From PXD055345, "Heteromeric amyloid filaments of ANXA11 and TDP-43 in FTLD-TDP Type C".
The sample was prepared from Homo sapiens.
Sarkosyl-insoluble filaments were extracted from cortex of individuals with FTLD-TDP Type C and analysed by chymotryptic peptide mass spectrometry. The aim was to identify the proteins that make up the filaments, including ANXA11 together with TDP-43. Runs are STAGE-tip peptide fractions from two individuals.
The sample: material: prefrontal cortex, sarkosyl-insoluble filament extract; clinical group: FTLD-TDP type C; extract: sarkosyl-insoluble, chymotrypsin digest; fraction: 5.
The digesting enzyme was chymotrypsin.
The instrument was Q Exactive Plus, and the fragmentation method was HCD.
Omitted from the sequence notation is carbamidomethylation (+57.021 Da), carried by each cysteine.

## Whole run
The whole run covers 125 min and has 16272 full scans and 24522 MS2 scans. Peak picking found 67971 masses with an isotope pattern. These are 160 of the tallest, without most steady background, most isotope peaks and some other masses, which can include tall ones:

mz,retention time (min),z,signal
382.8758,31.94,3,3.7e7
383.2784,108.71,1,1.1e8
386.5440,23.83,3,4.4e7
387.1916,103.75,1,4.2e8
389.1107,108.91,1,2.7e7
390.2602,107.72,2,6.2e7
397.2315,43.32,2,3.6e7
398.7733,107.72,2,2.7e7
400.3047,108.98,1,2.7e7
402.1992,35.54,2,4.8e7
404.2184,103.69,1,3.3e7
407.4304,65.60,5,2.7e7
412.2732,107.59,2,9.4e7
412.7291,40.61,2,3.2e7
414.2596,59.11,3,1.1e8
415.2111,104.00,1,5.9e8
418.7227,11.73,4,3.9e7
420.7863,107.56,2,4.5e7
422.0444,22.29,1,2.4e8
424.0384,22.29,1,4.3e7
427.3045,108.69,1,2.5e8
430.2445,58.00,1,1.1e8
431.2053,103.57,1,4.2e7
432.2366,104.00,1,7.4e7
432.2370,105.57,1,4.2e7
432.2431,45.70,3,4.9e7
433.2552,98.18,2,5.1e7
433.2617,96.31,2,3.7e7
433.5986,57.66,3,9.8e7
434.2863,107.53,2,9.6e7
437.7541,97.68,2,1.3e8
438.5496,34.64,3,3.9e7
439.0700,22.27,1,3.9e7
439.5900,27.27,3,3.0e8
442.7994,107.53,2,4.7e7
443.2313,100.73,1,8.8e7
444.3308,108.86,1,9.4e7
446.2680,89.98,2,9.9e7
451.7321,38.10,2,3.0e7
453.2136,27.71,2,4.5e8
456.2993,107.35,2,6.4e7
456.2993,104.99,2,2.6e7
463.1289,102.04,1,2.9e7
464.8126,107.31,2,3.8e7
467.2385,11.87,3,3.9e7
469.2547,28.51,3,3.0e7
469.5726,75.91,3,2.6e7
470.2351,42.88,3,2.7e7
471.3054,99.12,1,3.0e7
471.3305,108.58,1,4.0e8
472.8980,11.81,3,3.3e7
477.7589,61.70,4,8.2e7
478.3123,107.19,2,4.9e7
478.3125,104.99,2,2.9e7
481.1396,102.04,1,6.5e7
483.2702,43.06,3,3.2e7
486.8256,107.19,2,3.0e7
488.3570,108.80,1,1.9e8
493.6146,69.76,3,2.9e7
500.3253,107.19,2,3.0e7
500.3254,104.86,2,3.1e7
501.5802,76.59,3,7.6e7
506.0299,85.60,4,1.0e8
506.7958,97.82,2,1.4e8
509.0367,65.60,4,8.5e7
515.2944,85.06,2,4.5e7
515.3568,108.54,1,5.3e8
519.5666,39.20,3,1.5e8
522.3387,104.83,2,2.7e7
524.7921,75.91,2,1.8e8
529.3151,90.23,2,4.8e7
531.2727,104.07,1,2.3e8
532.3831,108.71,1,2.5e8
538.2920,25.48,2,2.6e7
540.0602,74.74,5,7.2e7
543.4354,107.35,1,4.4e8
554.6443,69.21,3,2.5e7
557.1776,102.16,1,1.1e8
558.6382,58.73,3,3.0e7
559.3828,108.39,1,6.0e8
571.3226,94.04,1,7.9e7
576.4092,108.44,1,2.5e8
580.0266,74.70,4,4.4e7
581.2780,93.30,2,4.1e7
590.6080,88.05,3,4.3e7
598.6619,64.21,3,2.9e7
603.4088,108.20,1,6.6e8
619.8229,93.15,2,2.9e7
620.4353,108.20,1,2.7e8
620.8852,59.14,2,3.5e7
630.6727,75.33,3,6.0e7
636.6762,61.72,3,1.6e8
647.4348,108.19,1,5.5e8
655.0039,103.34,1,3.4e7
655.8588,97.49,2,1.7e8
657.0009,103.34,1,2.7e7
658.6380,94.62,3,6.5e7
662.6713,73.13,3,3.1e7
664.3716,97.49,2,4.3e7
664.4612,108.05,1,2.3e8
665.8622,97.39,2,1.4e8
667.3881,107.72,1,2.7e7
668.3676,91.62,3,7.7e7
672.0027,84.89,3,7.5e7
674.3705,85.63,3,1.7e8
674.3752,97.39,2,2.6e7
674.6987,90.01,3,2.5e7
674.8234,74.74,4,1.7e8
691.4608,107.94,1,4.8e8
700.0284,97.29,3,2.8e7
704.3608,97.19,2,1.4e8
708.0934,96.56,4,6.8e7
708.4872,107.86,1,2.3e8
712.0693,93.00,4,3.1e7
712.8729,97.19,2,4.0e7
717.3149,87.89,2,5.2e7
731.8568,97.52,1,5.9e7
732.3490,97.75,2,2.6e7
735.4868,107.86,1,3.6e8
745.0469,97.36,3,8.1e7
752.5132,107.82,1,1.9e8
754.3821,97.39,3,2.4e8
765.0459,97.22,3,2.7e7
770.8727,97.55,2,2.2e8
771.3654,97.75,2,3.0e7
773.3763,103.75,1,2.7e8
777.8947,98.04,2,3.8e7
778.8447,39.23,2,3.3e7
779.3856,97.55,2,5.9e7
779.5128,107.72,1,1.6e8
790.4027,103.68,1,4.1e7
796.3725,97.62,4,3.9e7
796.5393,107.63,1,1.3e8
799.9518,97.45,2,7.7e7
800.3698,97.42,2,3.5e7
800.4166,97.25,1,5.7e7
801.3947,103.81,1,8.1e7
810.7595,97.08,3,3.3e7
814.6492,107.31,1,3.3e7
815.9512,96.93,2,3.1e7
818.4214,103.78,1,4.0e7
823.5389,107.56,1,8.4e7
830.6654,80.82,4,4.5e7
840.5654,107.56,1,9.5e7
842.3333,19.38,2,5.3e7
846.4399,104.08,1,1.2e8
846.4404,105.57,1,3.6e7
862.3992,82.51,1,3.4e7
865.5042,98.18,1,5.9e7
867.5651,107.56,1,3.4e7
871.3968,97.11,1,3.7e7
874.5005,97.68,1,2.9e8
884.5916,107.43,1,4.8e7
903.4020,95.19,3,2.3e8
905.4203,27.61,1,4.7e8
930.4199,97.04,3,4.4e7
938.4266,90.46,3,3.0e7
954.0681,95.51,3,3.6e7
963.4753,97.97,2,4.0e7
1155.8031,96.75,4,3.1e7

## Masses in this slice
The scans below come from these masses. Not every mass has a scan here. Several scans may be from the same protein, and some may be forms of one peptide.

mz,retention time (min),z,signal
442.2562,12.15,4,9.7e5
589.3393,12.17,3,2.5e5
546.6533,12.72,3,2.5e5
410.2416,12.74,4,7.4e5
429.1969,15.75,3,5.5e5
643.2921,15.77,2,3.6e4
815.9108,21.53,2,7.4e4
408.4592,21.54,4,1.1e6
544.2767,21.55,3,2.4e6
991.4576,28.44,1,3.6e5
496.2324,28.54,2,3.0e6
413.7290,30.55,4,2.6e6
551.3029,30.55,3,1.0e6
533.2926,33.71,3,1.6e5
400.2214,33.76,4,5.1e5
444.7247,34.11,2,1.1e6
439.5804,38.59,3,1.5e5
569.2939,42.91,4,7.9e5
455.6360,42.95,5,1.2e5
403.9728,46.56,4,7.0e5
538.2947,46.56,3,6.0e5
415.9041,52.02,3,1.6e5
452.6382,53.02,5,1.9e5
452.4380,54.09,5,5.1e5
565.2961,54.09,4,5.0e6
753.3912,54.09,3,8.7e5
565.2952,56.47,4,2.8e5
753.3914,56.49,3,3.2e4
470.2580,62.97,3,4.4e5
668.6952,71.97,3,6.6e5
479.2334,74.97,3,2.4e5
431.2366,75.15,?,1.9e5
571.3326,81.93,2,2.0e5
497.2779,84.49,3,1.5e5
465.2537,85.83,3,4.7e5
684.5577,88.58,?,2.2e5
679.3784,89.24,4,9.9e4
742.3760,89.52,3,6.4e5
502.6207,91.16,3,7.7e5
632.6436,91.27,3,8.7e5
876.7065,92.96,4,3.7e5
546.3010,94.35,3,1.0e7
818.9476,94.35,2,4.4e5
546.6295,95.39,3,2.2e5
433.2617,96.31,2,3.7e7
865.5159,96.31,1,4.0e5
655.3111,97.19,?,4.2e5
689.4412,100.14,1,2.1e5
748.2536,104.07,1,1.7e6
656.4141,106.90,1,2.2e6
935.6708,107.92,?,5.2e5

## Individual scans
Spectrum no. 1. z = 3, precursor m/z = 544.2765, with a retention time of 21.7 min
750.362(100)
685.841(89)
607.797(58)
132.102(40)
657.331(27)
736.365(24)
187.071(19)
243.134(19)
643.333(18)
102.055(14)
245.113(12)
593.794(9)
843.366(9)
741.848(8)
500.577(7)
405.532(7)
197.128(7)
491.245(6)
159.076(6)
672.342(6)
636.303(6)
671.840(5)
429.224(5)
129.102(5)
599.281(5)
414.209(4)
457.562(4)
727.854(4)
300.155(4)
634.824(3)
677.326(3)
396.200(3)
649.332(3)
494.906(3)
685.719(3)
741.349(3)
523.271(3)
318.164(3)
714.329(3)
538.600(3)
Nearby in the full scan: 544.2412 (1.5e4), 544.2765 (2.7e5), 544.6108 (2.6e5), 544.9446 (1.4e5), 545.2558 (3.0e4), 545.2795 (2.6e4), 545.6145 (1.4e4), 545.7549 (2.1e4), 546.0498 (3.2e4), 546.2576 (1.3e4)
Top candidate: RQEKGGSRGEEVGEL
Probability correct: 0.90
Lower-ranked matches: none
Peak annotations:
102.055  imm(E)
132.102  y1
159.076  int GE-CO
187.071  int GE
243.134  y2-H2O
300.155  y3-H2O
318.164  y3
396.200  b3-H2O
414.209  b3
538.600  parent-NH3+++
599.281  b11-NH3++
607.797  b11++
657.331  b12++
677.326  b13-NH3++
685.841  b13++
714.329  y7-H2O
741.848  b14-NH3++
750.362  b14++

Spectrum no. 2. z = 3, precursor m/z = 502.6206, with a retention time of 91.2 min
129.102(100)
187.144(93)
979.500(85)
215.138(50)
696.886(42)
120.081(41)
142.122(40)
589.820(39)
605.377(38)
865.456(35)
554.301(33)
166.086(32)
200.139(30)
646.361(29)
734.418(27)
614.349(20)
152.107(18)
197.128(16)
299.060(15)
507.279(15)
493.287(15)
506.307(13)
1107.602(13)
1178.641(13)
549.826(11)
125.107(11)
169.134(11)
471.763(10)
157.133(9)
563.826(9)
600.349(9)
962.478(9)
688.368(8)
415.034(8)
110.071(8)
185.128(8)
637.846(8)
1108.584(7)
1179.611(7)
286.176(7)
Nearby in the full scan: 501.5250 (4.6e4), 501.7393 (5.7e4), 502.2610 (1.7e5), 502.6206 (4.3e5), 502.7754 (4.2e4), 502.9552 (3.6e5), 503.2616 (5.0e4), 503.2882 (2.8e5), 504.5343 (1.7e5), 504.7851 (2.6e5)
Top candidate: LTLAKNMEVRAIF
Probability correct: 0.99
Lower-ranked matches: none
Peak annotations:
120.081  imm(F)
157.133  int LA-CO
166.086  y1
185.128  int LA
187.144  a2
197.128  b2-H2O
200.139  int AK
215.138  b2
286.176  int TLA
506.307  y4
554.301  y9++
589.820  y10++
605.377  y5
614.349  b11++
637.846  y11-NH3++
646.361  y11++
688.368  y12-NH3++
696.886  y12++
734.418  y6
865.456  y7
962.478  y8-NH3
979.500  y8
1107.602  y9
1178.641  y10

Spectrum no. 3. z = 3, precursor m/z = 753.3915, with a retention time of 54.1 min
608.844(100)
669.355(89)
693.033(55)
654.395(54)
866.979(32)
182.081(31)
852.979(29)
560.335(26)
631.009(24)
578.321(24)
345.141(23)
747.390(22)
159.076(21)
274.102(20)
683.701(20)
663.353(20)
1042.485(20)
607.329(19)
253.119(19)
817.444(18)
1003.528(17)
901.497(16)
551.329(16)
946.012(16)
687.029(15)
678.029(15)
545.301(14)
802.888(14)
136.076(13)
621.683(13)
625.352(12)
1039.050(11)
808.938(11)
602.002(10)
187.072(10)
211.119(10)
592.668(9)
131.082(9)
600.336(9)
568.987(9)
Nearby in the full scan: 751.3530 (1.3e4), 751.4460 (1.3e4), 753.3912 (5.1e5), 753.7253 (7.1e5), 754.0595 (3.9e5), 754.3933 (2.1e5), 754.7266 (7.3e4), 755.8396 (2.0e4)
Top candidate: ARVIVDKYRDGTKMVSADAY
Probability correct: 0.90
Lower-ranked matches: none
Peak annotations:
131.082  int GT-CO
136.076  imm(Y)
159.076  int GT
182.081  y1
187.072  int AD
211.119  b2-NH3
253.119  y2
274.102  int DGT
345.141  int SADA
551.329  b9++
600.336  b10-NH3++
608.844  b10++
654.395  b6
747.390  parent-H2O+++
802.888  y14++
808.938  b14-NH3++
817.444  b14++
866.979  b15++
901.497  b16-H2O++
946.012  b17++
1003.528  b18++
1039.050  b19++
1042.485  y10

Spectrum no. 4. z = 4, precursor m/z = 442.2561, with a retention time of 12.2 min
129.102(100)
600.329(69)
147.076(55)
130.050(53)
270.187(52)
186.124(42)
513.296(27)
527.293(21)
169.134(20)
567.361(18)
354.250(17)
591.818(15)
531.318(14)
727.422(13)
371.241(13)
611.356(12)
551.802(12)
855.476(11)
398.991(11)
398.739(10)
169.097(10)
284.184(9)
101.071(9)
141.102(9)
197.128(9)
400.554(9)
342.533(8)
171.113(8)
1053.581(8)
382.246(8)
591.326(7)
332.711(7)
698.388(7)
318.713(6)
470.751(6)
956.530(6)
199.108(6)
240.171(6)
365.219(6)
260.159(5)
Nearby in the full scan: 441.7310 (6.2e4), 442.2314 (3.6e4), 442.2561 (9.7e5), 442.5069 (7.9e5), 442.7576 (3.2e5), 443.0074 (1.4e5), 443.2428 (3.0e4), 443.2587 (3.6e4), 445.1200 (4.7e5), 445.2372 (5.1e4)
Top candidate: GKGKPVPTQGSRKGGALQ
Probability correct: 0.90
Lower-ranked matches: none
Peak annotations:
101.071  imm(Q)
130.050  y1-NH3
147.076  y1
169.097  b2-NH3
169.134  int PV-CO
171.113  int PT-CO
186.124  b2
197.128  int PV
199.108  int PT
260.159  y2
284.184  b6++
332.711  b7++
365.219  y7++
371.241  b4
382.246  int GKPV
400.554  y12+++
551.802  y11++
567.361  b6
591.326  y12-H2O++
591.818  y12-NH3++
600.329  y12++
698.388  y14++
855.476  y9-H2O

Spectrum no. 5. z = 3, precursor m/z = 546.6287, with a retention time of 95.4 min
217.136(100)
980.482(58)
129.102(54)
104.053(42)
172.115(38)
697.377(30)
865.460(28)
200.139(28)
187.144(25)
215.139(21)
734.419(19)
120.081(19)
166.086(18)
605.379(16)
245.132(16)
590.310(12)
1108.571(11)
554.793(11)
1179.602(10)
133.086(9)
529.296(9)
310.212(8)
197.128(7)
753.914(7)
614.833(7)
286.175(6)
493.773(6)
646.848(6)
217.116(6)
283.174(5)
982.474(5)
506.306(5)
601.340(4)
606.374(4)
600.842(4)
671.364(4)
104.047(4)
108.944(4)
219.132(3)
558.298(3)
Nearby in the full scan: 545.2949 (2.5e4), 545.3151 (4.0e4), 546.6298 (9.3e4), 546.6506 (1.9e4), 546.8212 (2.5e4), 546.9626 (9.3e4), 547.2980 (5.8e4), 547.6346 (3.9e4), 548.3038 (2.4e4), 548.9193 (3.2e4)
Compared with scan 2, the neutral mass is about 132.02 Da heavier. Shared peaks include scan 2's y1, y4, y5, y6 and y7.
Top candidate: MLTLAKN[Deamidated]MEVRAIF
Probability correct: 0.99
Lower-ranked matches: none
Peak annotations:
104.053  imm(M)
120.081  imm(F)
166.086  y1
187.144  int LT-CO
197.128  int LT-H2O
200.139  int AK
215.139  int LT
217.136  a2
245.132  b2
286.175  int TLA
506.306  y4
554.793  y9++
590.310  y10++
605.379  y5
646.848  y11++
671.364  b12-H2O++
697.377  y12++
734.419  y6
753.914  y13++
865.460  y7
980.482  y8
1108.571  y9
1179.602  y10

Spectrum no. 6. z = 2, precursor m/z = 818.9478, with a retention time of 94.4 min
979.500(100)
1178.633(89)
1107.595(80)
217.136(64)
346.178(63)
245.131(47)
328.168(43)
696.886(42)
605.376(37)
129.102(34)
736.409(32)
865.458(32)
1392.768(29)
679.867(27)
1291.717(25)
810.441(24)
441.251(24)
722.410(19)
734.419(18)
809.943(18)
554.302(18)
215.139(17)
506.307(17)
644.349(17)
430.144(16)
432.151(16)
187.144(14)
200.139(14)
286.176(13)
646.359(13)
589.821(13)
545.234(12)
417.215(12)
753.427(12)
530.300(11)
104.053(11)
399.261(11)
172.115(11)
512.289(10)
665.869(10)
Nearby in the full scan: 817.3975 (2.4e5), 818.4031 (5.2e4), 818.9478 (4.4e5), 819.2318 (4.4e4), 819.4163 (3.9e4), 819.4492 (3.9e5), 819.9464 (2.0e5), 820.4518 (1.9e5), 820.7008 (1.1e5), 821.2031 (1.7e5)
Relative to scan 5, the neutral mass is about 0.98 Da lighter. Recurring here: scan 5's b2, y4, y5, y6 and y7. Shifted by that mass, divided by the ion's charge: scan 5's y8 to 979.500, y9 to 1107.595, y9++ to 554.302, y10 to 1178.633, y10++ to 589.821.
Top candidate: MLTLAKNMEVRAIF
Probability correct: 0.99
Lower-ranked matches: none
Peak annotations:
104.053  imm(M)
187.144  int LT-CO
200.139  int AK
215.139  int LT
217.136  a2
245.131  b2
286.176  int TLA
328.168  b3-H2O
346.178  b3
399.261  int LTLA
441.251  b4-H2O
506.307  y4
512.289  b5-H2O
530.300  b5
554.302  y9++
589.821  y10++
605.376  y5
644.349  b11++
646.359  y11++
679.867  b12++
696.886  y12++
734.419  y6
736.409  b13++
753.427  y13++
809.943  parent-H2O++
810.441  parent-NH3++
865.458  y7
979.500  y8
1107.595  y9
1178.633  y10
1291.717  y11
1392.768  y12

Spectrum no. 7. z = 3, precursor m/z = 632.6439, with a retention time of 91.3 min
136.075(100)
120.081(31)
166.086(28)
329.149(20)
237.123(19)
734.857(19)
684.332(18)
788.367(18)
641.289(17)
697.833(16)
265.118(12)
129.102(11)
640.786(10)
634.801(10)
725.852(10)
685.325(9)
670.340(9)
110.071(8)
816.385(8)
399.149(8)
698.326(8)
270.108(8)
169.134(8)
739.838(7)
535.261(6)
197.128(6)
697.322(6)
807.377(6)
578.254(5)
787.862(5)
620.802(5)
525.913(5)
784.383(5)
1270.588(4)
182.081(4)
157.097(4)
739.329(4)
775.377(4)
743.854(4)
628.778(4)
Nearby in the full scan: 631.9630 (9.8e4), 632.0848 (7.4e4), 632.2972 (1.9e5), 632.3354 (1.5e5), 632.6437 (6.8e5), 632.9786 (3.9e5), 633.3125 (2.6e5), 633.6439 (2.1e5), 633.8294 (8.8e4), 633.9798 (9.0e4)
Top candidate: VPGDEPREKMDLVTYF
Probability correct: 0.90
Lower-ranked matches: none
Peak annotations:
120.081  imm(F)
136.075  imm(Y)
166.086  y1
169.134  a2
197.128  b2
237.123  int TY-CO
265.118  int TY
270.108  int PGD
329.149  y2
399.149  int PGDE
684.332  b12++
784.383  b14++

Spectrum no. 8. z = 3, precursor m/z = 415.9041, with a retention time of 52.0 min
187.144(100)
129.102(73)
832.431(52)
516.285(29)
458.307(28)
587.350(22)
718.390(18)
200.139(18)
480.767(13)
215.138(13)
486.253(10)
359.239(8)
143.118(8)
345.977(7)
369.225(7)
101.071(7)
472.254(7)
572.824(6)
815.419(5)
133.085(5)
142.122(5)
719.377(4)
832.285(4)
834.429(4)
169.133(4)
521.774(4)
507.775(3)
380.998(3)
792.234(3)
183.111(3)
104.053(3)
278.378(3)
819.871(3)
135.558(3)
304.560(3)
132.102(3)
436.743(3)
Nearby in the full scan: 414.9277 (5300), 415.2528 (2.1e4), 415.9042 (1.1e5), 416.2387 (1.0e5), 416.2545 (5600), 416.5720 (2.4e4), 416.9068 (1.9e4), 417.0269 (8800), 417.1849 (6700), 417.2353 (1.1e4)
Top candidate: TLAKNMEVRAI
Probability correct: 0.99
Lower-ranked matches: none
Peak annotations:
104.053  imm(M)
132.102  y1
187.144  a2
200.139  int AK
215.138  b2
359.239  y3
458.307  y4
472.254  y8-NH3++
480.767  y8++
507.775  y9-NH3++
516.285  y9++
572.824  y10++
587.350  y5
718.390  y6
832.431  y7

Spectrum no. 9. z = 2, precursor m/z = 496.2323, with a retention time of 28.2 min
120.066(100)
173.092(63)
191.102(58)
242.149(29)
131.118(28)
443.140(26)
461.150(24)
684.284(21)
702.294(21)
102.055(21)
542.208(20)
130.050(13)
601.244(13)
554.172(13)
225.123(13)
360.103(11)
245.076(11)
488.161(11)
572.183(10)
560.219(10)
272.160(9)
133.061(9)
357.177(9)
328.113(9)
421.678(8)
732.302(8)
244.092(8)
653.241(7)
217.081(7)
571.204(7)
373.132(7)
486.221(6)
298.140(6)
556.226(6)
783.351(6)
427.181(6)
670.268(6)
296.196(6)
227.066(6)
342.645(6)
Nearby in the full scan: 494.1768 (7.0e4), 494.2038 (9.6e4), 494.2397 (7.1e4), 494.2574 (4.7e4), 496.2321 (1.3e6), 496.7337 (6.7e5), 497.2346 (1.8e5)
Top candidate: LQDEDTVAT
Probability correct: 0.99
Lower-ranked matches: none
Peak annotations:
102.055  y1-H2O
120.066  y1
173.092  y2-H2O
191.102  y2
217.081  int DT
225.123  b2-NH3
227.066  int DE-H2O
242.149  b2
244.092  int QD
245.076  int DE
272.160  y3-H2O
357.177  b3
360.103  int DED
373.132  int QDE
461.150  int DEDT
486.221  b4
488.161  int QDED
601.244  b5
684.284  b6-H2O
702.294  b6
732.302  y7-H2O
783.351  b7-H2O

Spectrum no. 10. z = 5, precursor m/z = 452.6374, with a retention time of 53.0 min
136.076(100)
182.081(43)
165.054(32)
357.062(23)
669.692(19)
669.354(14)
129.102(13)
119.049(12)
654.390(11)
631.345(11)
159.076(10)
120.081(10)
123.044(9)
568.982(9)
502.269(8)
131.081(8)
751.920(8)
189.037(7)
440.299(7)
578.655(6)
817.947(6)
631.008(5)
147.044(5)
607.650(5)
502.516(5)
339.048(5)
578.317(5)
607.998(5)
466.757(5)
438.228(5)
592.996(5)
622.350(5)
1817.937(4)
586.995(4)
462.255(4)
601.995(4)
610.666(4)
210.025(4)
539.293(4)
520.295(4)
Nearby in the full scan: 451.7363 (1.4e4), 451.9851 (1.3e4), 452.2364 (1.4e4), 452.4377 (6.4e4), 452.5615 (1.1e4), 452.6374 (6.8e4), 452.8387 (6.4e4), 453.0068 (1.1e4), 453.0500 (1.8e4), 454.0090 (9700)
Top candidate: ARVIVDKYRDGTKMVSADAY as its M+1 isotope
Probability correct: 0.90
Lower-ranked matches: none
Peak annotations:
131.081  int GT-CO
136.076  imm(Y)
159.076  int GT
182.081  y1
438.228  y19^5
440.299  b4
578.317  b15+++
578.655  b15+++ isotope
631.008  b17+++
631.345  b17+++ isotope
654.390  b6
669.354  b18+++
669.692  b18+++ isotope
751.920  b13++

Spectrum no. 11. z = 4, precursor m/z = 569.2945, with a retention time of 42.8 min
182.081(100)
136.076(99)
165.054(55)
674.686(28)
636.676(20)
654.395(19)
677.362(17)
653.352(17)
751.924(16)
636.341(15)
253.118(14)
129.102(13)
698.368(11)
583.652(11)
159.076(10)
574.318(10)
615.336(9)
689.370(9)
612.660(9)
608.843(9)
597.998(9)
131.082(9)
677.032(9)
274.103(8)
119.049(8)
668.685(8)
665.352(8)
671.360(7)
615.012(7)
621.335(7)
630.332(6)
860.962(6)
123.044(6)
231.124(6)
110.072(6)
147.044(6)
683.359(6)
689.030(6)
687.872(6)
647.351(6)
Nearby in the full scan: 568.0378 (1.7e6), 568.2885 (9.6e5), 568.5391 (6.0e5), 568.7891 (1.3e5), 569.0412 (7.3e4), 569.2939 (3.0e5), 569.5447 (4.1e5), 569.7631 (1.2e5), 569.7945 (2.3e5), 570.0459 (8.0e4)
Against scan 3, the neutral mass is about 16.00 Da heavier. The peaks in common include scan 3's b6, b10++, y1 and y2.
Top candidate: ARVIVDKYRDGTKM[Oxidation]VSADAY
Probability correct: 0.90
Lower-ranked matches: none
Peak annotations:
131.082  int GT-CO
136.076  imm(Y)
159.076  int GT
182.081  y1
253.118  y2
274.103  int DGT
583.652  b15+++
608.843  b10++
612.660  b16+++
636.341  b17+++
636.676  b17+++ isotope
654.395  b6
674.686  b18+++
687.872  b12++
698.368  b19+++
751.924  b13++

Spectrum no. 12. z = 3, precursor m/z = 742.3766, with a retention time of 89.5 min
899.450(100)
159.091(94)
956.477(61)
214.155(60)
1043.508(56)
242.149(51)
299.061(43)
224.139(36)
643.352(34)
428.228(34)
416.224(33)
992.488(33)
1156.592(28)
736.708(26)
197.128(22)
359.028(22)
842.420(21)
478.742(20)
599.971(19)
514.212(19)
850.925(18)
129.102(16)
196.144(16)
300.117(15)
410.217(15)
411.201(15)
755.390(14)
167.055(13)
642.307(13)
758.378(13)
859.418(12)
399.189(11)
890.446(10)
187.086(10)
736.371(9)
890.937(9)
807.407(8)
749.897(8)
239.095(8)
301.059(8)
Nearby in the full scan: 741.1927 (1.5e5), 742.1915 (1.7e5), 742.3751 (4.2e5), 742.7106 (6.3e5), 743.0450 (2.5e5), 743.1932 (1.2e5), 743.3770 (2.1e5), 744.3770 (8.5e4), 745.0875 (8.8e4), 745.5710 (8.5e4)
Top candidate: QLWPSDVDKLSPTDNLPRGS
Probability correct: 0.99
Lower-ranked matches: none
Peak annotations:
159.091  imm(W)
214.155  a2
224.139  b2-H2O
242.149  b2
300.117  int PSD
399.189  int PSDV
410.217  b3-H2O
411.201  b3-NH3
416.224  y4
428.228  b3
478.742  y9++
514.212  int PSDVD
599.971  y17+++
642.307  int PSDVDK
643.352  y6
736.371  parent-H2O+++
749.897  y14++
758.378  y7
807.407  y15++
850.925  y16++
859.418  y8
890.446  y17-H2O++
890.937  y17-NH3++
899.450  y17++
956.477  y9
992.488  y18++
1043.508  y10
1156.592  y11

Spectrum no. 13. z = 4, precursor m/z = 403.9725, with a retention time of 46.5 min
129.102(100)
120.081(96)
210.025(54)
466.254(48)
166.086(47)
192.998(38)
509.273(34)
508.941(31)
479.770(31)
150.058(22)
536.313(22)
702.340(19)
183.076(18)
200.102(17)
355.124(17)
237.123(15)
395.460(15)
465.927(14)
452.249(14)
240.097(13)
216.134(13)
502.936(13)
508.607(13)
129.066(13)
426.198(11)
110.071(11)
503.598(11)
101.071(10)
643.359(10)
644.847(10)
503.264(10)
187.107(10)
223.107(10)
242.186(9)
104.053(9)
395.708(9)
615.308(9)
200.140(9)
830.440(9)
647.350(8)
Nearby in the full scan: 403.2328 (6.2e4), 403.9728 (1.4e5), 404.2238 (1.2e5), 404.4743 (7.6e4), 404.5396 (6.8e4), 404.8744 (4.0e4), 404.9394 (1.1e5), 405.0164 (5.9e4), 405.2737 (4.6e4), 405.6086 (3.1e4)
Top candidate: AQQDVLKKSYSKAF
Probability correct: 0.99
Lower-ranked matches: none
Peak annotations:
101.071  imm(Q)
120.081  imm(F)
166.086  y1
183.076  b2-NH3
200.102  b2
237.123  y2
452.249  y4
479.770  y8++
536.313  y9++
615.308  y5
643.359  y11++
702.340  y6
830.440  y7

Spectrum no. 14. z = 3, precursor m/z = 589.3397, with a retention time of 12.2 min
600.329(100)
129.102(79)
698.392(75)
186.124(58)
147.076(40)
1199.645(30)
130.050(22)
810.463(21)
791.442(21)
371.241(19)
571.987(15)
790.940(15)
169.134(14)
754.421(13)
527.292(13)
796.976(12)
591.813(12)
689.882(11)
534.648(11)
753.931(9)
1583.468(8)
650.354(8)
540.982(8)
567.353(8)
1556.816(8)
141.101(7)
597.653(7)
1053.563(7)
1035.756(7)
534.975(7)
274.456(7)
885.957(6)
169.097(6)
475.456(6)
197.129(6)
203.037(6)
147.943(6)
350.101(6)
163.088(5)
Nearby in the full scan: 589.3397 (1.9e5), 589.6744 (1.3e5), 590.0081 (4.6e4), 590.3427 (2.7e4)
Same neutral mass as scan 4, in a different charge state and at about the same time. The peaks in common include scan 4's b2, b4, b6, y1, y12++ and y14++.
Top candidate: GKGKPVPTQGSRKGGALQ
Probability correct: 0.90
Lower-ranked matches: none
Peak annotations:
130.050  y1-NH3
147.076  y1
169.097  b2-NH3
169.134  int PV-CO
186.124  b2
197.129  int PV
371.241  b4
567.353  b6
591.813  y12-NH3++
600.329  y12++
689.882  y14-NH3++
698.392  y14++
753.931  b16++
790.940  y16++
791.442  y16++ isotope
810.463  b17++
1199.645  y12

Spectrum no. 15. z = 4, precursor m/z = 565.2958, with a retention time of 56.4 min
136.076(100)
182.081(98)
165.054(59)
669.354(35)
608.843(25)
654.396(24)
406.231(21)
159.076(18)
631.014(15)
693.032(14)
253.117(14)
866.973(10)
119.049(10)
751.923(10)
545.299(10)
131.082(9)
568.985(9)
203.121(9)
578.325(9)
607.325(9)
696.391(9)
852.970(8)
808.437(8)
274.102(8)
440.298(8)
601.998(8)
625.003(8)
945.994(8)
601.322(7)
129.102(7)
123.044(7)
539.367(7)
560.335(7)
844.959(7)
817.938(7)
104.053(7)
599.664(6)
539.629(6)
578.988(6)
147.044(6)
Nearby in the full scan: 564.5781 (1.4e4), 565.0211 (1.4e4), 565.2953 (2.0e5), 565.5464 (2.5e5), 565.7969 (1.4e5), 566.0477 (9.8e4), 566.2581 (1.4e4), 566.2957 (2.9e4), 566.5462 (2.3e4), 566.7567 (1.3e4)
The same neutral mass as scan 3, in a different charge state, but 2 min later. The peaks in common include scan 3's b6, b10++, b15++, y1 and y2.
Top candidate: ARVIVDKYRDGTKMVSADAY
Probability correct: 0.99
Lower-ranked matches: none
Peak annotations:
104.053  imm(M)
131.082  int GT-CO
136.076  imm(Y)
159.076  int GT
182.081  y1
253.117  y2
274.102  int DGT
406.231  b10+++
440.298  b4
539.367  b5
545.299  b14+++
578.325  b15+++
607.325  b16+++
608.843  b10++
631.014  b17+++
654.396  b6
669.354  b18+++
693.032  b19+++
751.923  b13++
808.437  b14-H2O++
866.973  b15++

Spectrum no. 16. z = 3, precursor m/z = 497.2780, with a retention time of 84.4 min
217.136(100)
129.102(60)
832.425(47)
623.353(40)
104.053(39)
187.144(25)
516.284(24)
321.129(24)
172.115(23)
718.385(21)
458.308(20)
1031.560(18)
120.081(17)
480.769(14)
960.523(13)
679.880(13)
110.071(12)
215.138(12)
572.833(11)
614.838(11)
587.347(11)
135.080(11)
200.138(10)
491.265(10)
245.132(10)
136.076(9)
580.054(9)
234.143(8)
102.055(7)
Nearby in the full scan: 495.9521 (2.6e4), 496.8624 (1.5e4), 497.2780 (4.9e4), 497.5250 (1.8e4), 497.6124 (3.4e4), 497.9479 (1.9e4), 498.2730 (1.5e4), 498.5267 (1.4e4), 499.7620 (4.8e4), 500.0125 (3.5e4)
Relative to scan 6, this peptide measures about 147.07 Da lighter. The peaks in common include that scan's b2 and b12++. Shifted by that mass: that scan's y5 to 458.308 (y4 here), y6 to 587.347 (y5 here), y7 to 718.385 (y6 here), y8 to 832.425 (y7 here), y9 to 960.523 (y8 here).
Top candidate: MLTLAKNMEVRAI
Probability correct: 0.99
Lower-ranked matches: none
Peak annotations:
102.055  imm(E)
104.053  imm(M)
187.144  int LT-CO
200.138  int AK
215.138  int LT
217.136  a2
245.132  b2
458.308  y4
480.769  y8++
516.284  y9++
572.833  y10++
587.347  y5
614.838  y11-NH3++
623.353  y11++
679.880  b12++
718.385  y6
832.425  y7
960.523  y8
1031.560  y9

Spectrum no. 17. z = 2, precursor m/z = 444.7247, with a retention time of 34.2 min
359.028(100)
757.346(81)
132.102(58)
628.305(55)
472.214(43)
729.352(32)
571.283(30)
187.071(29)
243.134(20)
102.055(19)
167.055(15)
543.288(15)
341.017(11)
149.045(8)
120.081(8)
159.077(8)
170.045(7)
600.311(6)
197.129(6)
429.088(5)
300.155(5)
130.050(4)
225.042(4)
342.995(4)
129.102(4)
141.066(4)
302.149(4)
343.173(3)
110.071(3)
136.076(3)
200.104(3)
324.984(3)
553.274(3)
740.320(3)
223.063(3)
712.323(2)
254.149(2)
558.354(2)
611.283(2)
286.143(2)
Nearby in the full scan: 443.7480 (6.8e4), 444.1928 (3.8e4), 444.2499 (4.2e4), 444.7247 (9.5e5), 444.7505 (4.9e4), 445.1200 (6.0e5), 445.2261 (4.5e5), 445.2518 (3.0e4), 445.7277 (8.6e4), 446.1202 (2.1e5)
Top candidate: RGEEVGEL
Probability correct: 0.99
Lower-ranked matches: none
Peak annotations:
102.055  imm(E)
132.102  y1
159.077  int GE-CO
187.071  int GE
243.134  y2-H2O
286.143  b5++
300.155  y3-H2O
343.173  b3
472.214  b4
543.288  a5
553.274  b5-H2O
571.283  b5
600.311  a6
611.283  b6-NH3
628.305  b6
729.352  a7
740.320  b7-NH3
757.346  b7

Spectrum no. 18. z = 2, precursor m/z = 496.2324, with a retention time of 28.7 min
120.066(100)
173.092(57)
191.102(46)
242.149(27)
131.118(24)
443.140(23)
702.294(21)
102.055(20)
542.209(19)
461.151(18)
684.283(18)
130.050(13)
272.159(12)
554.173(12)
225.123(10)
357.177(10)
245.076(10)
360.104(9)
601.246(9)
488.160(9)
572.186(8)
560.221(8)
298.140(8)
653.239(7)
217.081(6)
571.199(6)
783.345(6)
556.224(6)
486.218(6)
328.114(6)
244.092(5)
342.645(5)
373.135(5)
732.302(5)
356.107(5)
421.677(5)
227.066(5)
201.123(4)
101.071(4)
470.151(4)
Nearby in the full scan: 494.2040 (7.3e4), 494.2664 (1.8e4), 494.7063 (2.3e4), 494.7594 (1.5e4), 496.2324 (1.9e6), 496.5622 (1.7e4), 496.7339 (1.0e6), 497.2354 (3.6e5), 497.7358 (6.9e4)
Same precursor as scan 9. Shared peaks include scan 9's b2, b3, b4, b5, b6, y1 and y2.
Top candidate: LQDEDTVAT
Probability correct: 0.99
Lower-ranked matches: none
Peak annotations:
101.071  imm(Q)
102.055  y1-H2O
120.066  y1
173.092  y2-H2O
191.102  y2
201.123  int TV
217.081  int DT
225.123  b2-NH3
227.066  int DE-H2O
242.149  b2
244.092  int QD
245.076  int DE
272.159  y3-H2O
357.177  b3
360.104  int DED
373.135  int QDE
461.151  int DEDT
486.218  b4
488.160  int QDED
601.246  b5
684.283  b6-H2O
702.294  b6
732.302  y7-H2O
783.345  b7-H2O

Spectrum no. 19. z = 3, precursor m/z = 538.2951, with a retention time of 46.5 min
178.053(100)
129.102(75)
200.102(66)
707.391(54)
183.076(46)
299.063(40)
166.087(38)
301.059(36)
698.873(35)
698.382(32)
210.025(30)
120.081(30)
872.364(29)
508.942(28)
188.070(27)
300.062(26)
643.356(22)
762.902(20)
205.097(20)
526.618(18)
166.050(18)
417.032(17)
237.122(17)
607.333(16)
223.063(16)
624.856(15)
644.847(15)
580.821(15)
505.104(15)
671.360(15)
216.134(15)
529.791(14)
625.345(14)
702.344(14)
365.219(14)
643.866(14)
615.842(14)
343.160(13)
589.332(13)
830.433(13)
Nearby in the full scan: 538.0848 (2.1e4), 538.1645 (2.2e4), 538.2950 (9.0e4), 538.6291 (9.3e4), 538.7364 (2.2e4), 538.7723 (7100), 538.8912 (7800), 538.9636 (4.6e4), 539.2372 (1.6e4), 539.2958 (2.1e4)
The same neutral mass as scan 13, at another charge and at about the same time. Recurring here: that scan's b2, y1, y2, y6, y7 and y11++.
Top candidate: AQQDVLKKSYSKAF
Probability correct: 0.99
Lower-ranked matches: none
Peak annotations:
120.081  imm(F)
166.087  y1
183.076  b2-NH3
200.102  b2
237.122  y2
343.160  y6-NH3++
365.219  y3
643.356  y11++
698.382  y12-H2O++
698.873  y12-NH3++
702.344  y6
707.391  y12++
762.902  y13-NH3++
830.433  y7

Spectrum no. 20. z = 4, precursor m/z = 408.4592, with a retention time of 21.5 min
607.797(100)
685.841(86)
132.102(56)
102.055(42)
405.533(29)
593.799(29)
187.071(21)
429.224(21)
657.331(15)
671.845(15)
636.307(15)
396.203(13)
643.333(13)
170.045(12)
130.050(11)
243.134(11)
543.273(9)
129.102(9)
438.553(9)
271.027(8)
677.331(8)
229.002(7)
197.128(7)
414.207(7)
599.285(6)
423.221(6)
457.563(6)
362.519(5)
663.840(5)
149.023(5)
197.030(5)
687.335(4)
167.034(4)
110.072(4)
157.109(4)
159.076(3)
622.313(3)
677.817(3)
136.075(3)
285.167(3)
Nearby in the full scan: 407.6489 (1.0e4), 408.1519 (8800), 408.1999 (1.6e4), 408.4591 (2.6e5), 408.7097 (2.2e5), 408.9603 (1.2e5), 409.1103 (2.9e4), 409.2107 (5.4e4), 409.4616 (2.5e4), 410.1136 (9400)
Same neutral mass as scan 1, in a different charge state and at about the same time. Recurring here: that scan's b3, b11++, b12++, b13++ and y1.
Top candidate: RQEKGGSRGEEVGEL
Probability correct: 0.99
Lower-ranked matches: none
Peak annotations:
102.055  imm(E)
132.102  y1
159.076  int GE-CO
187.071  int GE
243.134  y2-H2O
285.167  b2
362.519  b10+++
405.533  b11+++
414.207  b3
438.553  b12+++
457.563  b13+++
543.273  b10++
599.285  b11-NH3++
607.797  b11++
657.331  b12++
677.331  b13-NH3++
685.841  b13++

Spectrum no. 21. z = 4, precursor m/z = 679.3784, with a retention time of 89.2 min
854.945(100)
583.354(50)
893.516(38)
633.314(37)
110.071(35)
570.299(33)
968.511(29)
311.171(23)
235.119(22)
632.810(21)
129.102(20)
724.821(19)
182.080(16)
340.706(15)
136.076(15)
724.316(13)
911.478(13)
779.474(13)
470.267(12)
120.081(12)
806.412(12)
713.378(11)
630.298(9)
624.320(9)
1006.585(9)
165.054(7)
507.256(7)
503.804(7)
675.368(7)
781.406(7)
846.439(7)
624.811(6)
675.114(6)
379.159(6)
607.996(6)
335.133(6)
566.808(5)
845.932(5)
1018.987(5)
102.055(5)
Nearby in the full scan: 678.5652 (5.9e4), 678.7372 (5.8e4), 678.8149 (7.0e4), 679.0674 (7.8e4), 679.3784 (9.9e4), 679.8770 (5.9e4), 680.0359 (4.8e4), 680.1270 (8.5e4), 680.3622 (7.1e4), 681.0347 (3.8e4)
Top candidate: RVDVIPVNLPGEHGQRLPISRNTF
Probability correct: 0.90
Lower-ranked matches: none
Peak annotations:
102.055  imm(E)
110.071  imm(H)
120.081  b2-NH3++
311.171  int PVN
340.706  b6++
470.267  b4
503.804  b9++
570.299  y15+++
583.354  b5
607.996  y16+++
624.320  y5
675.114  parent-NH3++++
675.368  parent-NH3++++ isotope
713.378  y12++
779.474  b7
806.412  y14++
845.932  y15-H2O++
846.439  y15-NH3++
854.945  y15++
893.516  b8
911.478  y16++
968.511  y17++
1006.585  b9

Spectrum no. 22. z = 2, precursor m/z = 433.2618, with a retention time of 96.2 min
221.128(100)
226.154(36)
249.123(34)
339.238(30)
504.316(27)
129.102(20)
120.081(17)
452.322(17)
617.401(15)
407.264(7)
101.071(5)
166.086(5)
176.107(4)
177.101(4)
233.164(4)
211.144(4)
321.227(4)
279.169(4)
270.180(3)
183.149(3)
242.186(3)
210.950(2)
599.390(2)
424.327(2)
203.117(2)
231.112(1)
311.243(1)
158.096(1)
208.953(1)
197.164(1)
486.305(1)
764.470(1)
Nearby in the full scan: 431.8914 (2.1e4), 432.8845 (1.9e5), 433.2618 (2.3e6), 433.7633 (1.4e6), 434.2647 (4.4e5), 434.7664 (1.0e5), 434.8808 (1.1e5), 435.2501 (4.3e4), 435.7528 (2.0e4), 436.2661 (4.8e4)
Top candidate: TFLPKIF
Probability correct: 0.99
Lower-ranked matches: none
Peak annotations:
120.081  imm(F)
166.086  y1
183.149  int LP-CO
211.144  int LP
221.128  a2
226.154  int PK
231.112  b2-H2O
242.186  int KI
249.123  b2
279.169  y2
339.238  int LPK
407.264  y3
452.322  int LPKI
486.305  y4-H2O
504.316  y4
617.401  y5
764.470  y6

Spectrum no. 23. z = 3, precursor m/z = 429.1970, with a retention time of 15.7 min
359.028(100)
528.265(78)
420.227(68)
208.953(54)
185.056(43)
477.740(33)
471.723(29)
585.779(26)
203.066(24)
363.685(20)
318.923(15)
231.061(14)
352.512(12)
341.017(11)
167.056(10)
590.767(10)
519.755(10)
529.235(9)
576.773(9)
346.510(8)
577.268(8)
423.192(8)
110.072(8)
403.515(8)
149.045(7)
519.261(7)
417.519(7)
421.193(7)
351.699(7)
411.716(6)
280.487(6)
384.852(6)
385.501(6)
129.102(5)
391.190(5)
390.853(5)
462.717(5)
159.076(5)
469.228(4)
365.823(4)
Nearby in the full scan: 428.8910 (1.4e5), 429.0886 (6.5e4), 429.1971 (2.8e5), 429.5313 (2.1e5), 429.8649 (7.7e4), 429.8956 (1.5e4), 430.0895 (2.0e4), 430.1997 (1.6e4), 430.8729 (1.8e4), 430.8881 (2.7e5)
Top candidate: DDTN[Deamidated]HERERL
Probability correct: 0.99
Lower-ranked matches: none
Peak annotations:
110.072  imm(H)
203.066  a2
231.061  b2
351.699  y5++
352.512  y8+++
390.853  y9+++
391.190  y9+++ isotope
411.716  y6-NH3++
420.227  y6++
423.192  parent-H2O+++
469.228  y7-NH3++
477.740  y7++
519.261  y8-H2O++
519.755  y8-NH3++
528.265  y8++
576.773  y9-H2O++
577.268  y9-NH3++
585.779  y9++

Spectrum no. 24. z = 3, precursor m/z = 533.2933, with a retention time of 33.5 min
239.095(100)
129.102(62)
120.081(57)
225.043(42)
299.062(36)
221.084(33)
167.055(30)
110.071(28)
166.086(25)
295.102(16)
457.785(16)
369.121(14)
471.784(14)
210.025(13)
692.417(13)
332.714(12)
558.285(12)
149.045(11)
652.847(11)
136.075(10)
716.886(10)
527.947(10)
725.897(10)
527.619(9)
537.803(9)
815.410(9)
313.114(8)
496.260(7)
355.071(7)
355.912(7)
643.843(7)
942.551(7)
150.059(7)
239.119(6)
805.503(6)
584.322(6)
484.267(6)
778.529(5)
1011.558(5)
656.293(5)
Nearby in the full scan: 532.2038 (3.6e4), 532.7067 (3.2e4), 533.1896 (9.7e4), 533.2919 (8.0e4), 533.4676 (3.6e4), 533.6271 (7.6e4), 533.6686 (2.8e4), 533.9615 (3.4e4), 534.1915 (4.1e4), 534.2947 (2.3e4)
Top candidate: GKRPPGVLHCTTKF
Probability correct: 0.90
Lower-ranked matches: none
Peak annotations:
110.071  imm(H)
120.081  imm(F)
166.086  y1
471.784  b9++
527.619  parent-NH3+++
643.843  b12-H2O++
652.847  b12++
692.417  b7
805.503  b8
942.551  b9

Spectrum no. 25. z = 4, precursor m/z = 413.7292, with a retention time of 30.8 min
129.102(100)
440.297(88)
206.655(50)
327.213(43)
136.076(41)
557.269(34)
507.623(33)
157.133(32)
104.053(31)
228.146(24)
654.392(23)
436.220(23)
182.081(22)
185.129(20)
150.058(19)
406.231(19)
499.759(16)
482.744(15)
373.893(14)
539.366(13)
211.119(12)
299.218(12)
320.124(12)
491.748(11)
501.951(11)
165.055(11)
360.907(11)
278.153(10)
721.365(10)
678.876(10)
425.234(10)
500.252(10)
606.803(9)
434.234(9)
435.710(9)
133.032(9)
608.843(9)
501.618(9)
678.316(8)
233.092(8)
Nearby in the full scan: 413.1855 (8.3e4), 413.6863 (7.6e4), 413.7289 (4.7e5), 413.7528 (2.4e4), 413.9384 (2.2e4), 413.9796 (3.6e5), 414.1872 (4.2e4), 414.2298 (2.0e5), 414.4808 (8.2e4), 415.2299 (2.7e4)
Relative to scan 3, the neutral mass is about 606.26 Da lighter. The peaks in common include that scan's b6 and b10++. Moved by the same mass, divided by the ion's charge: scan 3's y10 to 436.220 (y4 here), y14++ to 499.759 (y8++ here).
Top candidate: ARVIVDKYRDGTKM
Probability correct: 0.99
Lower-ranked matches: none
Peak annotations:
104.053  imm(M)
136.076  imm(Y)
150.058  y1
211.119  b2-NH3
228.146  b2
278.153  y2
299.218  a3
327.213  b3
406.231  b10+++
425.234  b11+++
435.710  y7++
436.220  y4
440.297  b4
499.759  y8++
501.618  b13+++
501.951  b13+++ isotope
539.366  b5
557.269  y9++
606.803  y10++
608.843  b10++
654.392  b6
678.876  b12-H2O++

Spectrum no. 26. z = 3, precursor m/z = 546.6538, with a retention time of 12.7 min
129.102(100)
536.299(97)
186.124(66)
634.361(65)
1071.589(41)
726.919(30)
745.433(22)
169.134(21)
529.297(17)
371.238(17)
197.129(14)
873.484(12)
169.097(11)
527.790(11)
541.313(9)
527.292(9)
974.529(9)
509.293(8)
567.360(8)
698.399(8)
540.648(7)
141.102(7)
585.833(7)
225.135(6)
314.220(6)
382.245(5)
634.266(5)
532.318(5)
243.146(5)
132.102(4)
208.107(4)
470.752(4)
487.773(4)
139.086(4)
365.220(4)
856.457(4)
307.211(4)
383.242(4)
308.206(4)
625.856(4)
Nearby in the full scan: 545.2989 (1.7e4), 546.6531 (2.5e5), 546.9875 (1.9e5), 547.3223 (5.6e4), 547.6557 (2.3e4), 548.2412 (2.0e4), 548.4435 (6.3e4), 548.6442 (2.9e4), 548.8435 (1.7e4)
Against scan 4, the neutral mass is about 128.06 Da lighter. Shared peaks include scan 4's b2, b4 and b6. Moved by the same mass, divided by the ion's charge: that scan's y2 to 132.102 (y1 here), y11++ to 487.773 (y10++ here), y12++ to 536.299 (y11++ here), y14++ to 634.361 (y13++ here).
Top candidate: GKGKPVPTQGSRKGGAL
Probability correct: 0.99
Lower-ranked matches: none
Peak annotations:
132.102  y1
169.097  b2-NH3
169.134  int PV-CO
186.124  b2
197.129  int PV
225.135  b3-H2O
243.146  b3
314.220  int KGK
371.238  b4
382.245  int GKPV
487.773  y10++
527.292  y11-H2O++
527.790  y11-NH3++
536.299  y11++
540.648  parent-H2O+++
567.360  b6
585.833  y12++
634.361  y13++
726.919  y15++
745.433  y8
856.457  y9-NH3
873.484  y9
1071.589  y11

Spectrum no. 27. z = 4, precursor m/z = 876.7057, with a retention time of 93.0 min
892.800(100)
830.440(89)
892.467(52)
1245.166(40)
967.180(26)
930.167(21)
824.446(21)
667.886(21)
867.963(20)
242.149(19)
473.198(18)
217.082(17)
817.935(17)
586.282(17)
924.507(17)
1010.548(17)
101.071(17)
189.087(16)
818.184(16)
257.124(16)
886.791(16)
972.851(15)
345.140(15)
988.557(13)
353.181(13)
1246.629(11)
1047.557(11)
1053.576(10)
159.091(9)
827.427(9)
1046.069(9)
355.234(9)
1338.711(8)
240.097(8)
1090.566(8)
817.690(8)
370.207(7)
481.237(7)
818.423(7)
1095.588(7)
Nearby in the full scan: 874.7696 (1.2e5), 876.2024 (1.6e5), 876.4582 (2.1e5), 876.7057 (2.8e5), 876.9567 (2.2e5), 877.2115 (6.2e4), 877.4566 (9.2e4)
Top candidate: SEQQLQLWPSDVDKLSPTDNLPRGSRAHITL as its M+2 isotope
Probability correct: 0.98
Lower-ranked matches: none
Peak annotations:
101.071  imm(Q)
159.091  imm(W)
189.087  a2
217.082  b2
242.149  y4++
257.124  int QQ
345.140  b3
355.234  int LQL
370.207  int QQL
473.198  b4
586.282  b5
667.886  y12++
824.446  y15++
827.427  b7
830.440  y23+++
867.963  y16++
892.467  y24+++
892.800  y24+++ isotope
924.507  y17++
930.167  y25+++
972.851  y26+++
988.557  y18++
1010.548  y27+++
1046.069  y19++
1090.566  b29+++
1095.588  y20++
1245.166  y23++
1246.629  b22++

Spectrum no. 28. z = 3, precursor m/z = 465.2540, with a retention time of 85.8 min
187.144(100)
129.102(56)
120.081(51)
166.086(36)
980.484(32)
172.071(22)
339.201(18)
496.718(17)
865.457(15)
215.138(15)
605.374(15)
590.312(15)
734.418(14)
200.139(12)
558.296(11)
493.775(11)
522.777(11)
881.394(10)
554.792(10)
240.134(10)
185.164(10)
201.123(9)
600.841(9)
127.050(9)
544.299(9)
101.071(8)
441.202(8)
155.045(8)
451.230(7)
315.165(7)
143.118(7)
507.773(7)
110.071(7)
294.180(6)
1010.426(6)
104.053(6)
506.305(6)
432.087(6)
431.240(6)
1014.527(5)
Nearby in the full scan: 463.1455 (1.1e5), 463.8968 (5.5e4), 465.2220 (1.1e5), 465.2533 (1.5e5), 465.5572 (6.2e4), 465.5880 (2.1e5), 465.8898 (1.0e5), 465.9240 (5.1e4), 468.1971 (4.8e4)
Relative to scan 5, this peptide measures about 244.12 Da lighter. Recurring here: scan 5's y1, y4, y5, y6, y7, y8, y9++ and y10++.
Top candidate: TLAKN[Deamidated]MEVRAIF
Probability correct: 0.99
Lower-ranked matches: none
Peak annotations:
104.053  imm(M)
120.081  imm(F)
166.086  y1
187.144  a2
200.139  int AK
215.138  b2
315.165  int AKN[Deamidated]
506.305  y4
522.777  b9++
554.792  y9++
558.296  b10++
590.312  y10++
605.374  y5
734.418  y6
865.457  y7
980.484  y8

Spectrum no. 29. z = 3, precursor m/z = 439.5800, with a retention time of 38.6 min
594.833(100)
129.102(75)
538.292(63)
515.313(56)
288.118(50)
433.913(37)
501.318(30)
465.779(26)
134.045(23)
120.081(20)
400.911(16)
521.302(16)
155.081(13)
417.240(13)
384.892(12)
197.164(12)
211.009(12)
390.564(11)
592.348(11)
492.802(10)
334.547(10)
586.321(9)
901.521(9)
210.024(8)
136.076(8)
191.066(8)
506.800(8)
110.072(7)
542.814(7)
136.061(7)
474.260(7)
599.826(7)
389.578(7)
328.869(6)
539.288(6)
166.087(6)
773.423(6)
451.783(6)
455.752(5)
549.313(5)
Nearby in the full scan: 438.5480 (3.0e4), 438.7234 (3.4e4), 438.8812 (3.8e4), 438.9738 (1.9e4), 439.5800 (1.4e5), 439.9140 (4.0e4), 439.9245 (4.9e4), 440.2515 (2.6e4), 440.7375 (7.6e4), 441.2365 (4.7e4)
Top candidate: KKELRQFVPGD
Probability correct: 0.99
Lower-ranked matches: none
Peak annotations:
120.081  imm(F)
129.102  b2++
134.045  y1
155.081  int PG
191.066  y2
288.118  y3
465.779  b7++
506.800  b8-NH3++
515.313  b8++
592.348  b10++

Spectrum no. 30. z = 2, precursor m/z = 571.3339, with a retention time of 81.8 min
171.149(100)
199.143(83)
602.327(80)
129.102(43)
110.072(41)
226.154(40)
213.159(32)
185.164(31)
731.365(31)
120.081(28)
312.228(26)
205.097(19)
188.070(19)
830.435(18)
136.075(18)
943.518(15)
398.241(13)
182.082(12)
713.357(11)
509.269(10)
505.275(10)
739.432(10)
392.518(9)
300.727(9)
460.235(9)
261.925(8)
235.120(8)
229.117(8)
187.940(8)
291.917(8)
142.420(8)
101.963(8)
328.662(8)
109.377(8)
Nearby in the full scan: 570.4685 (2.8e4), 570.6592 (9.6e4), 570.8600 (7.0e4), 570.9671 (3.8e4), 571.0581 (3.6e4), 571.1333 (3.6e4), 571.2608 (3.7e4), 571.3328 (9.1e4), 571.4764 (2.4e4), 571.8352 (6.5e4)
Top candidate: VVLVEPKTAW
Probability correct: 0.99
Lower-ranked matches: none
Peak annotations:
171.149  a2
185.164  int VL-CO
199.143  b2
205.097  y1
213.159  int VL
226.154  int PK
229.117  int VE
312.228  b3
398.241  int PKTA
505.275  y4
602.327  y5
713.357  y6-H2O
731.365  y6
830.435  y7
943.518  y8

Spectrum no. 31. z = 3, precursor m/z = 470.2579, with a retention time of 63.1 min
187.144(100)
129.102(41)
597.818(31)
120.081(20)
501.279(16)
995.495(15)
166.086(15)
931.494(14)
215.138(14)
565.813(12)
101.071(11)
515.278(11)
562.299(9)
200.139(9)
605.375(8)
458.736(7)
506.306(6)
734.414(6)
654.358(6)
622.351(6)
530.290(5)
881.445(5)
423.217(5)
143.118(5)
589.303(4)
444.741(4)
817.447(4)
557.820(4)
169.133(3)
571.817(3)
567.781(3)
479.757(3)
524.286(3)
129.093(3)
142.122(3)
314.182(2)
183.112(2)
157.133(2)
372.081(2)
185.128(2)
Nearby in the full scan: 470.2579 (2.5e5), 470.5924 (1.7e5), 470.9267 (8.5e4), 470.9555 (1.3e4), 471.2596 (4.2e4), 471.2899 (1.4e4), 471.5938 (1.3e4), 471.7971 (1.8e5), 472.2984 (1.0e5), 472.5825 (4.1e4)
Compared with scan 28, the neutral mass is about 15.01 Da heavier. Recurring here: that scan's b2, y1, y4, y5 and y6. Moved by the same mass, divided by the ion's charge: that scan's b9++ to 530.290, y8 to 995.495, y9++ to 562.299, y10++ to 597.818.
Top candidate: TLAKNM[Oxidation]EVRAIF
Probability correct: 0.99
Lower-ranked matches: none
Peak annotations:
120.081  imm(F)
157.133  int LA-CO
166.086  y1
185.128  int LA
187.144  a2
200.139  int AK
215.138  b2
314.182  int AKN
506.306  y4
530.290  b9++
562.299  y9++
589.303  y10-NH3++
597.818  y10++
605.375  y5
622.351  b11++
654.358  y11++
734.414  y6
881.445  y7
931.494  y8-CH4SO
995.495  y8

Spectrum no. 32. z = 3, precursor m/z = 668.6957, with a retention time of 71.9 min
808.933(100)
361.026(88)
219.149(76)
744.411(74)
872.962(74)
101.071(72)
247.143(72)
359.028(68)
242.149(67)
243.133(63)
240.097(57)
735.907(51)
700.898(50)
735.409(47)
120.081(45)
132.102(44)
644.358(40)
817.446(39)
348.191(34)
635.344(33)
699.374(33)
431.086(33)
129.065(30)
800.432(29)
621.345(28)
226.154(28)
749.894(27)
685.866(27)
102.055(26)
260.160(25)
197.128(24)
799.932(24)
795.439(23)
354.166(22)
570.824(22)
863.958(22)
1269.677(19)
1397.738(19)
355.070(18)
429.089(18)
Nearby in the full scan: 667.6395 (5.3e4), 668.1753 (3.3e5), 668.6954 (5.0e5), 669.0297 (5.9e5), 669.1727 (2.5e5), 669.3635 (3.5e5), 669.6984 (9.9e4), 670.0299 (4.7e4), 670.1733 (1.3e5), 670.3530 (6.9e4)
Top candidate: FVTPKTTGARVELSEQQL
Probability correct: 0.90
Lower-ranked matches: none
Peak annotations:
101.071  imm(Q)
102.055  imm(E)
120.081  imm(F)
129.065  int GA
132.102  y1
219.149  a2
226.154  int PK
242.149  y2-H2O
243.133  y2-NH3
247.143  b2
260.160  y2
348.191  b3
570.824  b11-H2O++
635.344  b12-H2O++
644.358  b12++
700.898  b13++
735.409  b14-H2O++
735.907  b14-H2O++ isotope
744.411  b14++
799.932  b15-H2O++
800.432  b15-H2O++ isotope
808.933  b15++
863.958  b16-H2O++
872.962  b16++

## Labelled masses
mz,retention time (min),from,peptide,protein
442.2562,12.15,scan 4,GKGKPVPTQGSRKGGALQ,CNP
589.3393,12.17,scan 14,GKGKPVPTQGSRKGGALQ,CNP
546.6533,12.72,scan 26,GKGKPVPTQGSRKGGAL,CNP
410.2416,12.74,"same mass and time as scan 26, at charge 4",GKGKPVPTQGSRKGGAL,CNP
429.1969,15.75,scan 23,DDTN[Deamidated]HERERL,CNP
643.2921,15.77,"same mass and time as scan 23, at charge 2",DDTN[Deamidated]HERERL,CNP
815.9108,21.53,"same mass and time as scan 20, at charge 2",RQEKGGSRGEEVGEL,CNP
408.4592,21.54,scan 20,RQEKGGSRGEEVGEL,CNP
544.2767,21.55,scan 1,RQEKGGSRGEEVGEL,CNP
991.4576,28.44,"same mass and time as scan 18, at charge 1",LQDEDTVAT,CNP
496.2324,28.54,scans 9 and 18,LQDEDTVAT,CNP
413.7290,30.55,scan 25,ARVIVDKYRDGTKM,CNP
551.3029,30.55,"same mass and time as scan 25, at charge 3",ARVIVDKYRDGTKM,CNP
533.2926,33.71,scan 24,GKRPPGVLHCTTKF,CNP
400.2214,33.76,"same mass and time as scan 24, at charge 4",GKRPPGVLHCTTKF,CNP
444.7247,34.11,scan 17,RGEEVGEL,CNP
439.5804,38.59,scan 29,KKELRQFVPGD,CNP
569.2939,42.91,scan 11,ARVIVDKYRDGTKM[Oxidation]VSADAY,CNP
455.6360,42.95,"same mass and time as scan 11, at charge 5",ARVIVDKYRDGTKM[Oxidation]VSADAY,CNP
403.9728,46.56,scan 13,AQQDVLKKSYSKAF,CNP
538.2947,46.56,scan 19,AQQDVLKKSYSKAF,CNP
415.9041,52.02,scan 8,TLAKNMEVRAI,CNP
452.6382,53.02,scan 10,ARVIVDKYRDGTKMVSADAY as its M+1 isotope,CNP
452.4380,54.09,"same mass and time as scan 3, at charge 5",ARVIVDKYRDGTKMVSADAY,CNP
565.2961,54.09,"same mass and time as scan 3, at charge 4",ARVIVDKYRDGTKMVSADAY,CNP
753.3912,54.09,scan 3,ARVIVDKYRDGTKMVSADAY,CNP
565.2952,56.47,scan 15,ARVIVDKYRDGTKMVSADAY,CNP
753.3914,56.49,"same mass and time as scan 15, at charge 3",ARVIVDKYRDGTKMVSADAY,CNP
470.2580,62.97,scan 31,TLAKNM[Oxidation]EVRAIF,CNP
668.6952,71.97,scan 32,FVTPKTTGARVELSEQQL,CNP
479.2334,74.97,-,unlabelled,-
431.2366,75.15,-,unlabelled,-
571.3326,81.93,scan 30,VVLVEPKTAW,CNP
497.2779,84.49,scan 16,MLTLAKNMEVRAI,CNP
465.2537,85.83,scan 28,TLAKN[Deamidated]MEVRAIF,CNP
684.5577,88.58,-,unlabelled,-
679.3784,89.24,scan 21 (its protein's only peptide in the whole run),RVDVIPVNLPGEHGQRLPISRNTF,FN1 (rests on one peptide)
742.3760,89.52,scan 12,QLWPSDVDKLSPTDNLPRGS,CNP
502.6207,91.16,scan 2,LTLAKNMEVRAIF,CNP
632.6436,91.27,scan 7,VPGDEPREKMDLVTYF,CNP
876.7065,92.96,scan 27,SEQQLQLWPSDVDKLSPTDNLPRGSRAHITL as its M+2 isotope,CNP
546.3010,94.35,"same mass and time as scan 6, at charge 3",MLTLAKNMEVRAIF,CNP
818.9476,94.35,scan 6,MLTLAKNMEVRAIF,CNP
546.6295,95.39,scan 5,MLTLAKN[Deamidated]MEVRAIF,CNP
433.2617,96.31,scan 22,TFLPKIF,CNP
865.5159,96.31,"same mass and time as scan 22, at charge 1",TFLPKIF,CNP
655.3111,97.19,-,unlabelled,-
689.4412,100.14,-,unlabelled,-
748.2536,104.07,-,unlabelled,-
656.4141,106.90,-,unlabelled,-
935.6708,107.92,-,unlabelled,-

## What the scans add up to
- Scans 1, 2, 3, 4, 5, 6, 7, 8, 9, 10, 11, 12, 13, 14, 15, 16, 17, 18, 19, 20, 22, 23, 24, 25, 26, 27, 28, 29, 30, 31 and 32: 22 peptides of 2',3'-cyclic-nucleotide 3'-phosphodiesterase (CNP, P09543). These scans cover residues 11-17, 37-45, 67-86, 122-131, 145-154, 220-256, 269-282, 290-333, 353-367, 381-394 and 399-416 of its 421 residues.